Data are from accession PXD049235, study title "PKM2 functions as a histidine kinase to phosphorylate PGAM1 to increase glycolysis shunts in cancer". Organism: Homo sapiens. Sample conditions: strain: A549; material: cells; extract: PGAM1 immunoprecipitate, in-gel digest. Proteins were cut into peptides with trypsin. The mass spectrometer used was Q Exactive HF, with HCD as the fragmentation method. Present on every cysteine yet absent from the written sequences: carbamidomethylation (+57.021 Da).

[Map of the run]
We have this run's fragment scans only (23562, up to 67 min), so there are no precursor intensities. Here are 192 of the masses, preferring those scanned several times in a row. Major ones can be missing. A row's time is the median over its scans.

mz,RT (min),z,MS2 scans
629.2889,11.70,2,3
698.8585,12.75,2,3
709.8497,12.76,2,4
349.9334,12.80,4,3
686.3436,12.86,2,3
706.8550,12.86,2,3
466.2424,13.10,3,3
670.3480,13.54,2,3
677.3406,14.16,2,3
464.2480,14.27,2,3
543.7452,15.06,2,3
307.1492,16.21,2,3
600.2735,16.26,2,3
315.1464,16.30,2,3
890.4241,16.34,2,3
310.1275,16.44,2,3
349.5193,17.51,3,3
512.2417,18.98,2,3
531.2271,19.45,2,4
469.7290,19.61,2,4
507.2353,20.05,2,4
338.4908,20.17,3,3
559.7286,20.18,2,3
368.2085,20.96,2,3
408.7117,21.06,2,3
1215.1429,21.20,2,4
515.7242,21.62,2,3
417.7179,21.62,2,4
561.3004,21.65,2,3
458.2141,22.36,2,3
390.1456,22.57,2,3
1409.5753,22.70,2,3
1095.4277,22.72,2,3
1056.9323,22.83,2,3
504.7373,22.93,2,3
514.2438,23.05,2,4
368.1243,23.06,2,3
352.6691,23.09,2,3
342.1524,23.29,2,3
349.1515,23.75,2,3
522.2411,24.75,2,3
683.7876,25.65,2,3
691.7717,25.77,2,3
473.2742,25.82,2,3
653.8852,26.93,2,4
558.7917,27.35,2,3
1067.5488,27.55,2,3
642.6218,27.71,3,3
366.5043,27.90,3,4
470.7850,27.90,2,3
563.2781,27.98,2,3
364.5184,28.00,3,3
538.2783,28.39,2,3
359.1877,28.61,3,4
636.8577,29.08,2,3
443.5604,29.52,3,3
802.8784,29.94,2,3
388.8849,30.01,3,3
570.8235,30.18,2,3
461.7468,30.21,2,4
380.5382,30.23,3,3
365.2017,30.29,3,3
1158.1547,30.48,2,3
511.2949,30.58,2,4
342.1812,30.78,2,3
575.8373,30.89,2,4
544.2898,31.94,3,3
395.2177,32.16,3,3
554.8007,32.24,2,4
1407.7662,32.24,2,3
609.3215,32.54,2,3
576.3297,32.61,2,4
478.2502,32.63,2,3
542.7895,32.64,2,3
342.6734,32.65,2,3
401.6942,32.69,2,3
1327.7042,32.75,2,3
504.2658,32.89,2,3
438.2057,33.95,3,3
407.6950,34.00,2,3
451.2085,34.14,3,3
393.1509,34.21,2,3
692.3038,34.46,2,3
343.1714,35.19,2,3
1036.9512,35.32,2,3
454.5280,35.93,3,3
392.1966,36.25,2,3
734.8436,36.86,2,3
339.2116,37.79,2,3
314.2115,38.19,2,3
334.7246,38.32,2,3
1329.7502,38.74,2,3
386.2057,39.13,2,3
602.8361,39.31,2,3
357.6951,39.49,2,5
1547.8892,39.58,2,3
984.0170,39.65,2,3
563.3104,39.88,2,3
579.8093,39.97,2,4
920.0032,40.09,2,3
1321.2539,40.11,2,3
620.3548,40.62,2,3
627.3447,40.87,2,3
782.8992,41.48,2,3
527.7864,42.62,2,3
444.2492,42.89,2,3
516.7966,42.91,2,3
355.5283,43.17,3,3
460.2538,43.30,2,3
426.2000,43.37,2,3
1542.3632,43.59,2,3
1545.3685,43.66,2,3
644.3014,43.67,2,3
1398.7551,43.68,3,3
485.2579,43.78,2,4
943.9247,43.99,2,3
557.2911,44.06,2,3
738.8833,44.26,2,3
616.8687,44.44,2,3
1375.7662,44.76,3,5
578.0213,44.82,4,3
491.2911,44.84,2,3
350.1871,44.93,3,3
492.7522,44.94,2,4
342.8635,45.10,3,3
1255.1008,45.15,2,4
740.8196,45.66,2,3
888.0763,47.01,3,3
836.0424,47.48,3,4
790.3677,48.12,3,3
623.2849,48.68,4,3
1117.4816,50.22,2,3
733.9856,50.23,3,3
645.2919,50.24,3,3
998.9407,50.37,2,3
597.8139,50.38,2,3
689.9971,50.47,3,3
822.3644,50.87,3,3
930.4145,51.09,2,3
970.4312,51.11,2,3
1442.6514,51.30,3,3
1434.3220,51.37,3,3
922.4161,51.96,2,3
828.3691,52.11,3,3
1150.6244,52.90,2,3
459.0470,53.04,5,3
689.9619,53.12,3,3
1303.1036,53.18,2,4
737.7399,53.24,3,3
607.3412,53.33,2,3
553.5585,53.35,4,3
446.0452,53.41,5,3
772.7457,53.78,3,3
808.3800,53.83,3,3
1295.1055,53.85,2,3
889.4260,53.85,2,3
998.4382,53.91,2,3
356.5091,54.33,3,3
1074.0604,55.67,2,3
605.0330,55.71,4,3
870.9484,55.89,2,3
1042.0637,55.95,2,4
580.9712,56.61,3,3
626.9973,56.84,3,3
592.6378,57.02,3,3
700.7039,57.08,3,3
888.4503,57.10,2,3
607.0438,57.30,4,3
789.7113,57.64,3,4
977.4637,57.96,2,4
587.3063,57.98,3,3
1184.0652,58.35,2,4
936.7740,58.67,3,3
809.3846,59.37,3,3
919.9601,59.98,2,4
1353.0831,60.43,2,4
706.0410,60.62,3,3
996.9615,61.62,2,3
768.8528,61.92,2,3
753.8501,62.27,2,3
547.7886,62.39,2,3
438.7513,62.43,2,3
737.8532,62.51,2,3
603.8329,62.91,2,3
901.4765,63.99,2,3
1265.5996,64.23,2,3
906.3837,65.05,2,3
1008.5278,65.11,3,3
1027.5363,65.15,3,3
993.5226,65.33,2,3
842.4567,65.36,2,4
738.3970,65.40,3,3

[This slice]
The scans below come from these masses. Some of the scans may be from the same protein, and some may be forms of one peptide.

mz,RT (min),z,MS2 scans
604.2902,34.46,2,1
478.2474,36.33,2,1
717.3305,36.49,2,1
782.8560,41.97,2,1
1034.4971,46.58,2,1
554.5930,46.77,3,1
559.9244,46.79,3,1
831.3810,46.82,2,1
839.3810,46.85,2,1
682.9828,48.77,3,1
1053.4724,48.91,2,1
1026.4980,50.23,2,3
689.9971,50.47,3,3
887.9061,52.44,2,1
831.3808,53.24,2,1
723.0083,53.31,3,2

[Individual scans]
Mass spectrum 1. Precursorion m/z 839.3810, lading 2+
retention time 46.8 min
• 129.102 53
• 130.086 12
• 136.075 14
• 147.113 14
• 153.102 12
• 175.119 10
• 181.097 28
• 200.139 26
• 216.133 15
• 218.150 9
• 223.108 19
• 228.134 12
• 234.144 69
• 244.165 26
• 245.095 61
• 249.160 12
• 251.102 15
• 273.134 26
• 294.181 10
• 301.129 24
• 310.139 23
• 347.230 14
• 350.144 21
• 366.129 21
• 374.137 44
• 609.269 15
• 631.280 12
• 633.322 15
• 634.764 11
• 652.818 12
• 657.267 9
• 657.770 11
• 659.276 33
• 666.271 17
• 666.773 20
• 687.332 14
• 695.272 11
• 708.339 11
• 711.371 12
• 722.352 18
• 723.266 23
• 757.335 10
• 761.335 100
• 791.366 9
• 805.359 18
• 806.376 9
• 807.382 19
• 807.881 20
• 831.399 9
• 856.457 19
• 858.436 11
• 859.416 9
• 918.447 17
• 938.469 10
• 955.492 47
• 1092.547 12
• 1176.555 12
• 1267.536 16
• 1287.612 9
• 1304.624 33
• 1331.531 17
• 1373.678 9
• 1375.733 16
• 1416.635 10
Annotation: y(1) +K (147.113) | y(2) +S (234.144) | y(3) +I (347.230) | y(6) +YSN (711.371) | y(7) +F (858.436) | y(8) +P (955.492) | y(9) +H (1092.547) | y(11) +PD (1304.624) | y(11) 2+ (652.818) | b(2) +PM[Oxidation] (245.095) | b(3) +E (374.137) | b(6) +PDH (723.266) | b(11) (1331.531) | b(11) 2+ (666.271) | y(1)-H2O (129.102) | y(1)-NH3 (130.086) | y(2)-H2O (216.133) | y(8)-NH3 (938.469) | y(11)-NH3 (1287.612) | y(12)-NH3 (1416.635) | y(12)-H2O 2+ (708.339) | b(2)-CH4SO (181.097) | b(3)-CH4SO (310.139) | b(6)-CH4SO (659.276) | b(11)-CH4SO (1267.536) | b(11)-H2O 2+ (657.267) | b(13)-H2O 2+ (757.335) | precursor-CH4SO 2+ (807.382) | int(PDH) (350.144) | int(PFYSN) (609.269) | int(PFYSNI) (722.352) | imm Y (136.075) | b(11)-H2O 2+ M+1 (657.770) | b(11) 2+ M+1 (666.773) | precursor-CH4SO 2+ M+1 (807.881)
Best match: PM[Oxidation]EPDHPFYSNISK
Chance of being right: 90%
Could also be: P[Oxidation]MEPDHPFYSNISK (prob. 5%)
From: Phosphoglycerate mutase 1 (PGAM1, P18669) (or a close relative)

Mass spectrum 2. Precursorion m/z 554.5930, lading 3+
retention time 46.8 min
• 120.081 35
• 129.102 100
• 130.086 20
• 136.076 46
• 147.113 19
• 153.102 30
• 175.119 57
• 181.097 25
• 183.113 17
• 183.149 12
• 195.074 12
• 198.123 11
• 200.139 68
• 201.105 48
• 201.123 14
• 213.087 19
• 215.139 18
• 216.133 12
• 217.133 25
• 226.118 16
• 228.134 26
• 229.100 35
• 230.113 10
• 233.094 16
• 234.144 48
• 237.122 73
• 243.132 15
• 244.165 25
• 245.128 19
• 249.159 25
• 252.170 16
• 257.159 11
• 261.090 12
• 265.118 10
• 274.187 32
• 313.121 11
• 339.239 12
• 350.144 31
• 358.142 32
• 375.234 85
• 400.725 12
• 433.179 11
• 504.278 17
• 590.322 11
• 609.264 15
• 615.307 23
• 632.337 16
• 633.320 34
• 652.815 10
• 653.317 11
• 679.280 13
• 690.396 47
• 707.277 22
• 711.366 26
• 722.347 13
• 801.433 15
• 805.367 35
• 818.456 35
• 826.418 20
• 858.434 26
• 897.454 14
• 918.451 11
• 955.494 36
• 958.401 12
Compared with scan 1, the neutral mass is about 15.99 Da lighter. Recurring here: scan 1's y(1), y(2), y(6), y(7), y(8) and y(11) 2+. Shifted by that mass: scan 1's b(2) to 229.100, b(3) to 358.142, b(6) to 707.277.
Annotation: y(1) +K (147.113) | y(2) +S (234.144) | y(6) (711.366) | y(7) +F (858.434) | y(8) +P (955.494) | y(11) 2+ +PDH (652.815) | b(2) +PM (229.100) | b(3) +E (358.142) | b(6) +PDH (707.277) | y(1)-H2O (129.102) | y(1)-NH3 (130.086) | y(2)-H2O (216.133) | a(2) (201.105) | a(6) (679.280) | int(PDH) (350.144) | int(PFYSN) (609.264) | int(PFYSNI) (722.347) | imm F (120.081) | imm Y (136.076) | y(11) 2+ M+1 (653.317)
Best match: PMEPDHPFYSNISK
Chance of being right: 99%
From: Phosphoglycerate mutase 1 (PGAM1, P18669) (or a close relative)

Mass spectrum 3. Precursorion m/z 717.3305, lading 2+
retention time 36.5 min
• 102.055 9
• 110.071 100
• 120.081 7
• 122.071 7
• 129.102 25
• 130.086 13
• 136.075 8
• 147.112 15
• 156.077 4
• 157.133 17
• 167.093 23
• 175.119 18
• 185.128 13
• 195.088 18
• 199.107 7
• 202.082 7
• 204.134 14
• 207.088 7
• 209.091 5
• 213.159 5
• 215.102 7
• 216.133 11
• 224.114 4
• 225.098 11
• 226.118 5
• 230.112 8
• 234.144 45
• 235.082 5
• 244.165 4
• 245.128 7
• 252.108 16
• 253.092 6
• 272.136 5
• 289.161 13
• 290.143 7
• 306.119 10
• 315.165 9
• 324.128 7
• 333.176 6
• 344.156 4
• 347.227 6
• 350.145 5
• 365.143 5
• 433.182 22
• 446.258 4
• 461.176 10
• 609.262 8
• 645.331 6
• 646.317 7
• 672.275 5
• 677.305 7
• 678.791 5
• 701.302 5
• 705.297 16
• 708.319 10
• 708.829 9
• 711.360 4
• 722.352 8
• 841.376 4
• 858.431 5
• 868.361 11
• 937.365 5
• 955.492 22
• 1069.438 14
Against scan 2, the neutral mass is about 228.11 Da lighter. Shared peaks include scan 2's y(1), y(2), y(6), y(7) and y(8).
Annotation: y(1) +K (147.112) | y(2) +S (234.144) | y(3) +I (347.227) | y(6) +YSN (711.360) | y(7) +F (858.431) | y(8) +P (955.492) | y(1)-H2O (129.102) | y(1)-NH3 (130.086) | y(2)-H2O (216.133) | b(2)-H2O (209.091) | b(4)-H2O (461.176) | b(6)-H2O (705.297) | b(7)-H2O (868.361) | b(9)-H2O (1069.438) | a(1) (102.055) | a(2) (199.107) | precursor-NH3 2+ (708.829) | int(SN) (202.082) | int(DH-CO) (225.098) | int(PF) (245.128) | int(DH) (253.092) | int(SNI) (315.165) | int(PDH) (350.145) | int(YSN) (365.143) | int(PFYSN) (609.262) | int(PFYSNI) (722.352) | imm H (110.071) | imm F (120.081) | imm Y (136.075)
Best match: EPDHPFYSNISK
Chance of being right: 99%
From: Phosphoglycerate mutase 1 (PGAM1, P18669) (or a close relative)

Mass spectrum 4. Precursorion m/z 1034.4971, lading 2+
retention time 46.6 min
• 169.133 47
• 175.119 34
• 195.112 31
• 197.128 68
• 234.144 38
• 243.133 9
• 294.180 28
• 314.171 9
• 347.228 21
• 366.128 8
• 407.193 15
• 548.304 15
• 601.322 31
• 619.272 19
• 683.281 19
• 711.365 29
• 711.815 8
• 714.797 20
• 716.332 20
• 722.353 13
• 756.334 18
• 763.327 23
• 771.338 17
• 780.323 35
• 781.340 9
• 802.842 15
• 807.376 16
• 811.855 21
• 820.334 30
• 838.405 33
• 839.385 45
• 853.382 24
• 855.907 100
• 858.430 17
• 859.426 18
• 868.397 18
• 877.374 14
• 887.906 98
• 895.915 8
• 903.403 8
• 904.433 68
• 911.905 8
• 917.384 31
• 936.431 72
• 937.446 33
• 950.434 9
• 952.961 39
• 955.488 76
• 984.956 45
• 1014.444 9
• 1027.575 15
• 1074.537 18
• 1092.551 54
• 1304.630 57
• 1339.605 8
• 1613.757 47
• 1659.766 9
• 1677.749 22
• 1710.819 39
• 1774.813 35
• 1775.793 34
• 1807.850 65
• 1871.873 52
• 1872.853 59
Compared with scan 1, this peptide measures about 390.23 Da heavier. The peaks in common include that scan's y(2), y(3), y(6), y(7), y(8), y(9) and y(11).
Annotation: y(2) +SK (234.144) | y(3) +I (347.228) | y(5) +SN (548.304) | y(6) +Y (711.365) | y(7) +F (858.430) | y(8) +P (955.488) | y(9) +H (1092.551) | y(11) +PD (1304.630) | y(14) +PM[Oxidation]E (1677.749) | y(14) 2+ (839.385) | y(15) +P (1774.813) | y(15) 2+ (887.906) | y(16) +P (1871.873) | y(16) 2+ (936.431) | y(17) 2+ +P (984.956) | b(2) +VP (197.128) | b(3) +P (294.180) | y(9)-H2O (1074.537) | y(14)-CH4SO (1613.757) | y(14)-H2O (1659.766) | y(15)-CH4SO (1710.819) | y(15)-CH4SO 2+ (855.907) | y(16)-CH4SO 2+ (904.433) | y(17)-CH4SO 2+ (952.961) | b(12)-H2O (1339.605) | a(2) (169.133) | int(PP) (195.112) | int(PFYSNI) (722.353) | y(7) M+1 (859.426)
Best match: VPPPPM[Oxidation]EPDHPFYSNISK
Chance of being right: 95%
From: Phosphoglycerate mutase 1 (PGAM1, P18669) (or a close relative)

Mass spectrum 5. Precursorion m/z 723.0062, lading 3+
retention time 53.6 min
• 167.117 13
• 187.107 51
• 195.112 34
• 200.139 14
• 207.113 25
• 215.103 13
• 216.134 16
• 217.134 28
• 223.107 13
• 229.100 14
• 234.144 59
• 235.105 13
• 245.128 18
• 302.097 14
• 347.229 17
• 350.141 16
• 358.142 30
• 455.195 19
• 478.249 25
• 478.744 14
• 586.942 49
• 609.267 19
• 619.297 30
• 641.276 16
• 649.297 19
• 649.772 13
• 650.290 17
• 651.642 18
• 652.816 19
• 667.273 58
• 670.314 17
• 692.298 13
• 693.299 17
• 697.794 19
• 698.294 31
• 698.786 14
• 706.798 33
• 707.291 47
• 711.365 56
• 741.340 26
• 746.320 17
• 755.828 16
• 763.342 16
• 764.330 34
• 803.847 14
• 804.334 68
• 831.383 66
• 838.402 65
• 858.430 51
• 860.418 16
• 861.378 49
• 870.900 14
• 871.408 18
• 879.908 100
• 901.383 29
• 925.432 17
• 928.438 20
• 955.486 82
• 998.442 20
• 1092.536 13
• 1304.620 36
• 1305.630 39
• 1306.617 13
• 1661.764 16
Against scan 2, this peptide measures about 505.24 Da heavier. The peaks in common include scan 2's y(2), y(6), y(7), y(8) and y(11) 2+.
Annotation: y(2) +SK (234.144) | y(3) +I (347.229) | y(6) +YSN (711.365) | y(7) +F (858.430) | y(8) +P (955.486) | y(8) 2+ (478.249) | y(9) +H (1092.536) | y(11) +PD (1304.620) | y(11) 2+ (652.816) | y(14) +PME (1661.764) | y(14) 2+ (831.383) | y(15) 2+ +P (879.908) | y(16) 2+ +P (928.438) | y(16) 3+ (619.297) | y(17) 3+ +P (651.642) | b(2) +DV (215.103) | y(2)-H2O (216.134) | y(15)-H2O 2+ (870.900) | y(15)-NH3 2+ (871.408) | a(2) (187.107) | int(PME) (358.142) | int(PPME) (455.195) | int(PFYSN) (609.267) | int(PPPPME) (649.297) | int(PPMEPD) (667.273) | y(11) M+1 (1305.630)
Best match: DVPPPPMEPDHPFYSNISK
Chance of being right: 99%
From: Phosphoglycerate mutase 1 (PGAM1, P18669) (or a close relative)

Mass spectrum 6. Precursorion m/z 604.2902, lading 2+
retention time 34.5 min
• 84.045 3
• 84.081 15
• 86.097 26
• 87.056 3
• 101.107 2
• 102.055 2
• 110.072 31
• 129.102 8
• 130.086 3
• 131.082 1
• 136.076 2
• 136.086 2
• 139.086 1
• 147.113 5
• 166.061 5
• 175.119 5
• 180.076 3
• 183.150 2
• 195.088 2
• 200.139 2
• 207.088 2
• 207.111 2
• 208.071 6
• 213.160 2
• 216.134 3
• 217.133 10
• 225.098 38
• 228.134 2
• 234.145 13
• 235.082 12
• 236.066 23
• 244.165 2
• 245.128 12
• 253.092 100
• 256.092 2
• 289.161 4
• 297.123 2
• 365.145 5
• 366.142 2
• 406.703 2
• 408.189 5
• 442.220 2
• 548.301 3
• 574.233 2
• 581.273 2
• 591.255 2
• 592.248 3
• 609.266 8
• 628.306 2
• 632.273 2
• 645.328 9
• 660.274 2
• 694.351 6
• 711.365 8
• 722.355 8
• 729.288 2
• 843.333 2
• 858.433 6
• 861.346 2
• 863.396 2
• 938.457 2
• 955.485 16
Against scan 3, the neutral mass is about 226.08 Da lighter. The peaks in common include scan 3's y(1), y(2), y(6), y(7) and y(8).
Annotation: y(1) +K (147.113) | y(2) +S (234.145) | y(5) +SNI (548.301) | y(6) +Y (711.365) | y(7) +F (858.433) | y(8) +P (955.485) | b(2) +DH (253.092) | b(5) +PFY (660.274) | b(7) +SN (861.346) | y(1)-H2O (129.102) | y(1)-NH3 (130.086) | y(2)-H2O (216.134) | y(8)-NH3 (938.457) | b(2)-H2O (235.082) | b(6)-H2O (729.288) | b(7)-H2O (843.333) | a(2) (225.098) | int(NI-CO) (200.139) | int(PF-CO) (217.133) | int(NI) (228.134) | int(PF) (245.128) | int(YSN) (365.145) | int(PFY) (408.189) | int(PFYSN) (609.266) | imm K-NH3 (84.081) | imm L/I (86.097) | imm N (87.056) | imm K (101.107) | imm H (110.072) | imm Y (136.076)
Best match: DHPFYSNISK
Chance of being right: 99%
From: Phosphoglycerate mutase 1 (PGAM1, P18669) (or a close relative)

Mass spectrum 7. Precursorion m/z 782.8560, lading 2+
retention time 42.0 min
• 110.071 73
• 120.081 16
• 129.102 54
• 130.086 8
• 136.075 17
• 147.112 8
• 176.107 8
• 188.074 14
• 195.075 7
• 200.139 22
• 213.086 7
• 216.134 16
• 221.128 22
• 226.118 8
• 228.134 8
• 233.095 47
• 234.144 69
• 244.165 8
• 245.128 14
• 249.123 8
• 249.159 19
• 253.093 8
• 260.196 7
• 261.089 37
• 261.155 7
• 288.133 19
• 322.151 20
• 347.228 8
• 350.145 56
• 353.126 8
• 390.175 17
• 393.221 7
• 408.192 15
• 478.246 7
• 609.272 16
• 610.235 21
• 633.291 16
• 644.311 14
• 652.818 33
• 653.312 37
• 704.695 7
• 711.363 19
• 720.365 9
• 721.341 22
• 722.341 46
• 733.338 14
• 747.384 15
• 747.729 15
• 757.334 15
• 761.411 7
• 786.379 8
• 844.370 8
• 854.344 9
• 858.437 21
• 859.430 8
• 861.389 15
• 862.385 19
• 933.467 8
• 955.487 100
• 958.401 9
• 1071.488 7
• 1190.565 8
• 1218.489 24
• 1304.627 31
Against scan 2, this peptide measures about 97.06 Da lighter. Shared peaks include scan 2's y(1), y(2), y(6), y(7), y(8) and y(11) 2+. Moved by the same mass: scan 2's b(3) to 261.089 (b(2) here).
Annotation: y(1) +K (147.112) | y(2) +S (234.144) | y(3) +I (347.228) | y(6) +YSN (711.363) | y(7) +F (858.437) | y(8) +P (955.487) | y(8) 2+ (478.246) | y(11) +PDH (1304.627) | y(11) 2+ (652.818) | b(2) +ME (261.089) | b(5) +PDH (610.235) | b(7) +PF (854.344) | b(10) +YSN (1218.489) | y(1)-H2O (129.102) | y(1)-NH3 (130.086) | y(2)-H2O (216.134) | y(11)-NH3 2+ (644.311) | a(2) (233.095) | int(NI-CO) (200.139) | int(PD) (213.086) | int(NI) (228.134) | int(PF) (245.128) | int(DH) (253.093) | int(PDH) (350.145) | int(PFY) (408.192) | int(PDHPFY) (757.334) | imm H (110.071) | imm F (120.081) | imm Y (136.075)
Best match: MEPDHPFYSNISK
Chance of being right: 99%
From: Phosphoglycerate mutase 1 (PGAM1, P18669) (or a close relative)

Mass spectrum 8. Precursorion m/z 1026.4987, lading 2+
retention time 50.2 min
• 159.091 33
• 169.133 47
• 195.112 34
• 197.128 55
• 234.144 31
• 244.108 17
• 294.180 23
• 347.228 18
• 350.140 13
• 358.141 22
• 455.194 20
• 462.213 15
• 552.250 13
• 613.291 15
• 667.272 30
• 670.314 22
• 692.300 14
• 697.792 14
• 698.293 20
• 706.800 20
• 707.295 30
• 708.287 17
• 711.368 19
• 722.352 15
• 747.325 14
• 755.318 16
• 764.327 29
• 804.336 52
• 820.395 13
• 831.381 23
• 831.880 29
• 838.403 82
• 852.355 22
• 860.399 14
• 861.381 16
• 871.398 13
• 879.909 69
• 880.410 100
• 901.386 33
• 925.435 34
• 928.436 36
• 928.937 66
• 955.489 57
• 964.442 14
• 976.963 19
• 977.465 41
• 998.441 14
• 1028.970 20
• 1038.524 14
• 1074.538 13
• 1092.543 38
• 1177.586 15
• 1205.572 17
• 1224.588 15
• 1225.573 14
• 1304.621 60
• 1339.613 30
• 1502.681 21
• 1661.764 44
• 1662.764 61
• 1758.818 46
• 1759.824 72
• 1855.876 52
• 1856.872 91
Compared with scan 4, the neutral mass is about 16.00 Da lighter. Recurring here: scan 4's b(2), b(3), y(2), y(3), y(6), y(8), y(9) and y(11). Shifted by that mass, divided by the ion's charge: scan 4's y(14) to 1661.764, y(14) 2+ to 831.381, y(15) to 1758.818, y(15) 2+ to 879.909, y(16) to 1855.876.
Annotation: y(2) +SK (234.144) | y(3) +I (347.228) | y(6) +YSN (711.368) | y(8) +PF (955.489) | y(9) +H (1092.543) | y(11) +PD (1304.621) | y(14) +PME (1661.764) | y(14) 2+ (831.381) | y(15) +P (1758.818) | y(15) 2+ (879.909) | y(16) +P (1855.876) | y(16) 2+ (928.436) | y(17) 2+ +P (976.963) | b(2) +VP (197.128) | b(3) +P (294.180) | y(9)-H2O (1074.538) | y(15)-NH3 2+ (871.398) | a(2) (169.133) | int(PME) (358.141) | int(PPME) (455.194) | int(PPPME) (552.250) | int(PPMEPD) (667.272) | int(PFYSNI) (722.352) | y(14) 2+ M+1 (831.880) | y(15) 2+ M+1 (880.410) | y(16) 2+ M+1 (928.937) | y(17) 2+ M+1 (977.465) | y(14) M+1 (1662.764) | y(15) M+1 (1759.824) | y(16) M+1 (1856.872)
Best match: VPPPPMEPDHPFYSNISK
Chance of being right: 99%
From: Phosphoglycerate mutase 1 (PGAM1, P18669) (or a close relative)

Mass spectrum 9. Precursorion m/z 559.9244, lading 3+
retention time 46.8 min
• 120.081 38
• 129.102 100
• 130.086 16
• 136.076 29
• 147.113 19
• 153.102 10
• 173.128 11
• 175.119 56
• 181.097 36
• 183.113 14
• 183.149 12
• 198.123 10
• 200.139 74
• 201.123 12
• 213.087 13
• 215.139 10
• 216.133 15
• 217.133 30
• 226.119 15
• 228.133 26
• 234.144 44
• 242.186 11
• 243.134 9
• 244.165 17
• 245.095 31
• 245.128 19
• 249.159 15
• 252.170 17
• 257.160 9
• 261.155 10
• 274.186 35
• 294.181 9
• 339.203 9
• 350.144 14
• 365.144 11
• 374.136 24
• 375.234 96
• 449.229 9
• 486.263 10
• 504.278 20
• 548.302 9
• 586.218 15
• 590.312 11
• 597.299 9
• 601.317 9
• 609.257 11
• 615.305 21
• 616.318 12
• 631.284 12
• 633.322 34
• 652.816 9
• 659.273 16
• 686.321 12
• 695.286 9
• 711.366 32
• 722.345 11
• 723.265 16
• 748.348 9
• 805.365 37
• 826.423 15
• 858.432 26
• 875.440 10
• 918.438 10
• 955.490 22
The same neutral mass as scan 1, in a different charge state and at about the same time. Shared peaks include that scan's b(2), b(3), y(1), y(2), y(6), y(7), y(8) and y(11) 2+.
Annotation: y(1) +K (147.113) | y(2) +S (234.144) | y(5) +SNI (548.302) | y(6) +Y (711.366) | y(7) +F (858.432) | y(8) +P (955.490) | y(11) 2+ +PDH (652.816) | b(2) +PM[Oxidation] (245.095) | b(3) +E (374.136) | b(5) +PD (586.218) | y(1)-H2O (129.102) | y(1)-NH3 (130.086) | y(2)-H2O (216.133) | b(2)-CH4SO (181.097) | b(6)-CH4SO (659.273) | int(PDH) (350.144) | int(YSN) (365.144) | int(PFYSNI) (722.345) | imm F (120.081) | imm Y (136.076)
Best match: PM[Oxidation]EPDHPFYSNISK
Chance of being right: 90%
Could also be: P[Oxidation]MEPDHPFYSNISK (prob. 5%)
From: Phosphoglycerate mutase 1 (PGAM1, P18669) (or a close relative)

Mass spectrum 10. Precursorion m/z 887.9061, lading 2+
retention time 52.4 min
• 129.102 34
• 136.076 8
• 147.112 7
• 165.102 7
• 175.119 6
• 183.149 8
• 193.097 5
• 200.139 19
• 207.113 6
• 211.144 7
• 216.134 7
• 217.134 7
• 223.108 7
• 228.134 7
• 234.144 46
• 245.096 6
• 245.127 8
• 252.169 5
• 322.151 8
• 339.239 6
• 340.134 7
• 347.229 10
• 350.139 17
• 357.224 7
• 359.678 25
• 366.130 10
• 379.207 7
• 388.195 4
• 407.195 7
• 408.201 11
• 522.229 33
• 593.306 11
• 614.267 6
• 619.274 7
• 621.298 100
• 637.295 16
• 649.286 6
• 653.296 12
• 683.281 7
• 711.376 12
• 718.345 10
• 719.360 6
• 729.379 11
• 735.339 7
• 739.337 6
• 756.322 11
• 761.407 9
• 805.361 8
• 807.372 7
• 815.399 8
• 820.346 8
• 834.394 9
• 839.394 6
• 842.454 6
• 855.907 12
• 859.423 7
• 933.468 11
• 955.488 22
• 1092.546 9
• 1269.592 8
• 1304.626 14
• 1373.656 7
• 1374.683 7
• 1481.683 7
Compared with scan 9, the neutral mass is about 97.05 Da heavier. The peaks in common include that scan's y(1), y(2), y(6) and y(8).
Annotation: y(1) +K (147.112) | y(2) +S (234.144) | y(3) +I (347.229) | y(6) +YSN (711.376) | y(8) +PF (955.488) | y(9) +H (1092.546) | y(11) +PD (1304.626) | y(14) 2+ +PM[Oxidation]E (839.394) | b(6) (683.281) | b(7) +H (820.346) | b(10) 2+ +PFY (614.267) | y(1)-H2O (129.102) | y(2)-H2O (216.134) | b(4)-CH4SO (407.195) | b(6)-CH4SO (619.274) | precursor-CH4SO 2+ (855.907) | imm Y (136.076)
Best match: PPM[Oxidation]EPDHPFYSNISK
Chance of being right: 95%
From: Phosphoglycerate mutase 1 (PGAM1, P18669) (or a close relative)

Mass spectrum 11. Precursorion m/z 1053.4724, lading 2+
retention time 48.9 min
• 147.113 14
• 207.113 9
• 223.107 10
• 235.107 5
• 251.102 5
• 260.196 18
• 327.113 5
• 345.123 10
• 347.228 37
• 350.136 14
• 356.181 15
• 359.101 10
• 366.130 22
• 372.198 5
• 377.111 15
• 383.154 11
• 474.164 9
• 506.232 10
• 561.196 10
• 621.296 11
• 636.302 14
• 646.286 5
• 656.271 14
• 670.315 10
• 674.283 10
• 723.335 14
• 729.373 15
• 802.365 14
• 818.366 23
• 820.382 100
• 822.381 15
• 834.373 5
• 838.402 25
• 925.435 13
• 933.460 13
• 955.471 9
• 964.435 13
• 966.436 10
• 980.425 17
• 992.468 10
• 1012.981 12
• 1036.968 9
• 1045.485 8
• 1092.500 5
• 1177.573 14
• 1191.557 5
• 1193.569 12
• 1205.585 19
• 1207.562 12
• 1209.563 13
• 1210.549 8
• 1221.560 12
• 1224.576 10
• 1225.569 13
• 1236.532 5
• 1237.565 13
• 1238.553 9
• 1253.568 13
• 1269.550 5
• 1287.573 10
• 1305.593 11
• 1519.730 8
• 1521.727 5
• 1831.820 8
Annotation: y(1) +K (147.113) | y(2) +L (260.196) | y(3) +S (347.228) | y(5) +CE (636.302) | b(4) (506.232) | b(8) (964.435) | b(9) +Q (1092.500) | b(10) +L (1205.585)
Best match: RYADLTEDQLPS[Phospho]CESLK at M+1
Chance of being right: 65%
Could also be: RYADLT[Phospho]EDQLPSCESLK at M+1 (prob. 25%)
From: Phosphoglycerate mutase 1 (PGAM1, P18669)

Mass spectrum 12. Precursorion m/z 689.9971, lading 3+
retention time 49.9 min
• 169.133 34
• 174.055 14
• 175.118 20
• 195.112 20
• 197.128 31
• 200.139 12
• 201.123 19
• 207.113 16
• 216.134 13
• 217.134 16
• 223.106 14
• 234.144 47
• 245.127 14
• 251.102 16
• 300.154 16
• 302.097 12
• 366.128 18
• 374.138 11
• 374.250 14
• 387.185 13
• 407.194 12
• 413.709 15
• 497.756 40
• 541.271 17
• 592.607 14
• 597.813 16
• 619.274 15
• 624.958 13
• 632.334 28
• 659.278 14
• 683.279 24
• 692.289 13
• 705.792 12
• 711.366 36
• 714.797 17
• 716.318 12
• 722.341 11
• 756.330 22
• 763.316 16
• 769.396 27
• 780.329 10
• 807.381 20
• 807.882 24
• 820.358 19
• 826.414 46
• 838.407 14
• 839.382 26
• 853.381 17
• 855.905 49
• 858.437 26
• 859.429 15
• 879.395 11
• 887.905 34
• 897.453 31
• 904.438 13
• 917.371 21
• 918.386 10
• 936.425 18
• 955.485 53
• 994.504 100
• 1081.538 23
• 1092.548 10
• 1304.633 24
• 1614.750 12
Same neutral mass as scan 4, in a different charge state, but 3 min later. The peaks in common include scan 4's y(6), y(7), y(8), y(9), y(11), y(14) 2+, y(15) 2+ and y(16) 2+.
Annotation: y(2) +SK (234.144) | y(6) (711.366) | y(7) +F (858.437) | y(8) +P (955.485) | y(9) +H (1092.548) | y(11) +PD (1304.633) | y(14) 2+ +PM[Oxidation]E (839.382) | y(15) 2+ +P (887.905) | y(16) 2+ +P (936.425) | b(2) +VP (197.128) | y(2)-H2O (216.134) | y(14)-CH4SO 2+ (807.381) | y(15)-CH4SO 2+ (855.905) | y(15)-NH3 2+ (879.395) | y(16)-CH4SO 2+ (904.438) | a(2) (169.133) | int(PM[Oxidation]E) (374.138) | y(14)-CH4SO 2+ M+1 (807.882)
Best match: VPPPPM[Oxidation]EPDHPFYSNISK
Chance of being right: 95%
From: Phosphoglycerate mutase 1 (PGAM1, P18669) (or a close relative)

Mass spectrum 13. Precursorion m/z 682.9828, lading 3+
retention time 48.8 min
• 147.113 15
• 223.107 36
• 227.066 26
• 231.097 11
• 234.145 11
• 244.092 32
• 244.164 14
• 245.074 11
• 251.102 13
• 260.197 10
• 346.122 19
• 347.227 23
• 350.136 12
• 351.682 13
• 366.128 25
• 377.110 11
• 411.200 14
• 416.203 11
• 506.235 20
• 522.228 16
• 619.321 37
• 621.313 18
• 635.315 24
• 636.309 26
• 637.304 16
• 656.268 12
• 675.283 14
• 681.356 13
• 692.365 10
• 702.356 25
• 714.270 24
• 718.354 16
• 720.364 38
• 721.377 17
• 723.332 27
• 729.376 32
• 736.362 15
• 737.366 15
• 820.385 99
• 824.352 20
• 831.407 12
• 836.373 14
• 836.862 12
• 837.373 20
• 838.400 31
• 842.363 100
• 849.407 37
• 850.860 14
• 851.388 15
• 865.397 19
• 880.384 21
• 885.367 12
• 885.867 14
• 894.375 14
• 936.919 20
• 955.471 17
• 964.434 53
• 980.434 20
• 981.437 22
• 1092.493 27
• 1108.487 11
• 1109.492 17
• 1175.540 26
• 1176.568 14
Annotation: -
Best match: no reliable match

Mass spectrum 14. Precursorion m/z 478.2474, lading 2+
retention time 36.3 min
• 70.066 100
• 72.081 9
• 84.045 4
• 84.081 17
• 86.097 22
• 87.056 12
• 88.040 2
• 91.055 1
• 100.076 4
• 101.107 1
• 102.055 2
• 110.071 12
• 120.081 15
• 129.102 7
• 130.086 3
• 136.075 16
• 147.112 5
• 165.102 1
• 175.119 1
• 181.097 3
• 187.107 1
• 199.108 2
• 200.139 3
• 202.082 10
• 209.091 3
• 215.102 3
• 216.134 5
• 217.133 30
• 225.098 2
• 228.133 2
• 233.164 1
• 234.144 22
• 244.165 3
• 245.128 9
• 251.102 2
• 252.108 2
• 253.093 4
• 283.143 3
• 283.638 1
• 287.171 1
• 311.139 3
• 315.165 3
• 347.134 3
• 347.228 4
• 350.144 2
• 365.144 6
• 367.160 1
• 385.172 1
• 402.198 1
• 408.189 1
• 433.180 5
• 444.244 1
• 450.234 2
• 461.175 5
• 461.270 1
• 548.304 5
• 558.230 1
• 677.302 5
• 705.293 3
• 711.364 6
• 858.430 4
Relative to scan 6, this peptide measures about 252.09 Da lighter. Shared peaks include scan 6's y(1), y(2), y(5), y(6) and y(7). Moved by the same mass: scan 6's b(5) to 408.189 (b(3) here).
Annotation: y(1) +K (147.112) | y(2) +S (234.144) | y(3) +I (347.228) | y(4) +N (461.270) | y(5) +S (548.304) | y(6) +Y (711.364) | y(7) +F (858.430) | b(2) +PF (245.128) | b(3) +Y (408.189) | y(1)-H2O (129.102) | y(1)-NH3 (130.086) | y(2)-H2O (216.134) | y(4)-NH3 (444.244) | a(2) (217.133) | int(NI-CO) (200.139) | int(SN) (202.082) | int(NI) (228.133) | int(YS) (251.102) | int(FY-CO) (283.143) | int(FY) (311.139) | int(SNI) (315.165) | int(YSN-H2O) (347.134) | int(YSN) (365.144) | int(SNIS) (402.198) | imm P (70.066) | imm K-NH3 (84.081) | imm L/I (86.097) | imm N (87.056) | imm K (101.107) | imm F (120.081) | imm Y (136.075)
Best match: PFYSNISK
Chance of being right: 99%
From: Phosphoglycerate mutase 1 (PGAM1, P18669) (or a close relative)

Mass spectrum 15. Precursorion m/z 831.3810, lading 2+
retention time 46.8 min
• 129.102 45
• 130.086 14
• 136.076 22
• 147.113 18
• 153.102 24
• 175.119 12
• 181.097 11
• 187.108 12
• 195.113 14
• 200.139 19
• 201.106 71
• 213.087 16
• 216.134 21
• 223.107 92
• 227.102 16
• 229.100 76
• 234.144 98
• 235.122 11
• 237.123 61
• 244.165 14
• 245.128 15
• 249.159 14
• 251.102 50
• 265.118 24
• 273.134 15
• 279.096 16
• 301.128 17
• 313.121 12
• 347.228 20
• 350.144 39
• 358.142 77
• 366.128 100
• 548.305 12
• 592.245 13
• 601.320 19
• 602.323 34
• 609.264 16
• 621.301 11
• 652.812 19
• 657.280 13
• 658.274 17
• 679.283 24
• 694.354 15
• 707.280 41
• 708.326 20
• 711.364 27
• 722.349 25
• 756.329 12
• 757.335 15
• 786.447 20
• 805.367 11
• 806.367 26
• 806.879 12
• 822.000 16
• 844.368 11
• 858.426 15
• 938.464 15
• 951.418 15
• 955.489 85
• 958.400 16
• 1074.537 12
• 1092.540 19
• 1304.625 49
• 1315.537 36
The same neutral mass as scan 2, at another charge and at about the same time. The peaks in common include scan 2's b(3), b(6), y(1), y(2), y(6), y(7), y(8) and y(11) 2+.
Annotation: y(1) +K (147.113) | y(2) +S (234.144) | y(3) +I (347.228) | y(5) +SN (548.305) | y(6) +Y (711.364) | y(7) +F (858.426) | y(8) +P (955.489) | y(9) +H (1092.540) | y(11) +PD (1304.625) | y(11) 2+ (652.812) | b(2) +PM (229.100) | b(3) +E (358.142) | b(6) +PDH (707.280) | b(11) (1315.537) | b(11) 2+ (658.274) | y(1)-H2O (129.102) | y(1)-NH3 (130.086) | y(2)-H2O (216.134) | y(8)-NH3 (938.464) | y(9)-H2O (1074.537) | y(12)-H2O 2+ (708.326) | b(10)-H2O 2+ (592.245) | a(2) (201.106) | a(6) (679.283) | int(PD) (213.087) | int(YS-CO) (223.107) | int(EP) (227.102) | int(PF) (245.128) | int(YS) (251.102) | int(PDH) (350.144) | int(PFYSN) (609.264) | int(PFYSNI) (722.349) | imm Y (136.076)
Best match: PMEPDHPFYSNISK
Chance of being right: 99%
From: Phosphoglycerate mutase 1 (PGAM1, P18669) (or a close relative)

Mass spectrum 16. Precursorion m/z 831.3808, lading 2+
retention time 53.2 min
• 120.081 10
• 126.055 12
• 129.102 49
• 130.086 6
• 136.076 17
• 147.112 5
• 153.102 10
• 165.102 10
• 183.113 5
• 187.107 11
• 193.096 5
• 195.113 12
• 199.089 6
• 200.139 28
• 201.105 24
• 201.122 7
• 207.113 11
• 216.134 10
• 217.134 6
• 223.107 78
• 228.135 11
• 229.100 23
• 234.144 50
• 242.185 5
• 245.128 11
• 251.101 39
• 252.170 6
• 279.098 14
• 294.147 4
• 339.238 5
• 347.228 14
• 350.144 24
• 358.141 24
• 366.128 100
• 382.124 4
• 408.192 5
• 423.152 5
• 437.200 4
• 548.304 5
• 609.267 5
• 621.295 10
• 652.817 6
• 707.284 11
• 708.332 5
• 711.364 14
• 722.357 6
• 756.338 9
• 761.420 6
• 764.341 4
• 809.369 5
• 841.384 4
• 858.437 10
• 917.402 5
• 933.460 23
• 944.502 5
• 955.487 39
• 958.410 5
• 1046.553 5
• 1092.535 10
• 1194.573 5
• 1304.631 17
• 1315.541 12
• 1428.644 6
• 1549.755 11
The same precursor as scan 15, but 6 min later. Shared peaks include that scan's y(3), y(5), y(6), y(7), y(8), y(9), y(11) and y(11) 2+.
Annotation: y(1) +K (147.112) | y(2) +S (234.144) | y(3) +I (347.228) | y(5) +SN (548.304) | y(6) +Y (711.364) | y(7) +F (858.437) | y(8) +P (955.487) | y(9) +H (1092.535) | y(11) +PD (1304.631) | y(11) 2+ (652.817) | b(2) +PM (229.100) | b(3) +E (358.141) | b(6) +PDH (707.284) | b(11) (1315.541) | y(1)-H2O (129.102) | y(1)-NH3 (130.086) | y(2)-H2O (216.134) | y(12)-H2O 2+ (708.332) | a(2) (201.105) | int(PDH) (350.144) | int(PFY) (408.192) | int(PFYSN) (609.267) | imm F (120.081) | imm Y (136.076)
Best match: PMEPDHPFYSNISK
Chance of being right: 99%
From: Phosphoglycerate mutase 1 (PGAM1, P18669) (or a close relative)

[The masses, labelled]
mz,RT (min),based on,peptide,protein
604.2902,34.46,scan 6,DHPFYSNISK,PGAM1 (or a close relative)
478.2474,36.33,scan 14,PFYSNISK,PGAM1 (or a close relative)
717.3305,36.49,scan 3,EPDHPFYSNISK,PGAM1 (or a close relative)
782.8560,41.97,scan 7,MEPDHPFYSNISK,PGAM1 (or a close relative)
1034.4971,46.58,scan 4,VPPPPM[Oxidation]EPDHPFYSNISK,PGAM1 (or a close relative)
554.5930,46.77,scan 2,PMEPDHPFYSNISK,PGAM1 (or a close relative)
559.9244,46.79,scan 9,PM[Oxidation]EPDHPFYSNISK (site uncertain),PGAM1 (or a close relative)
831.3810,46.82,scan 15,PMEPDHPFYSNISK,PGAM1 (or a close relative)
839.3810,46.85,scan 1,PM[Oxidation]EPDHPFYSNISK (site uncertain),PGAM1 (or a close relative)
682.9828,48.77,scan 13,unknown,-
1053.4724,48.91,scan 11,RYADLTEDQLPS[Phospho]CESLK at M+1 (site uncertain),PGAM1
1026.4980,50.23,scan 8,VPPPPMEPDHPFYSNISK,PGAM1 (or a close relative)
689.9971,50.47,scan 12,VPPPPM[Oxidation]EPDHPFYSNISK,PGAM1 (or a close relative)
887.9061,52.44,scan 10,PPM[Oxidation]EPDHPFYSNISK,PGAM1 (or a close relative)
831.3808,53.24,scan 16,PMEPDHPFYSNISK,PGAM1 (or a close relative)
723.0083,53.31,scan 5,DVPPPPMEPDHPFYSNISK,PGAM1 (or a close relative)

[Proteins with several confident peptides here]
- Scans 1, 2, 3, 4, 5, 6, 7, 8, 9, 10, 11, 12, 14, 15 and 16: 9 peptides of Phosphoglycerate mutase 1 (PGAM1, P18669). These scans cover residues 120-138 and 141-157 of its 254 residues. 8 of the peptides could also come from a close relative.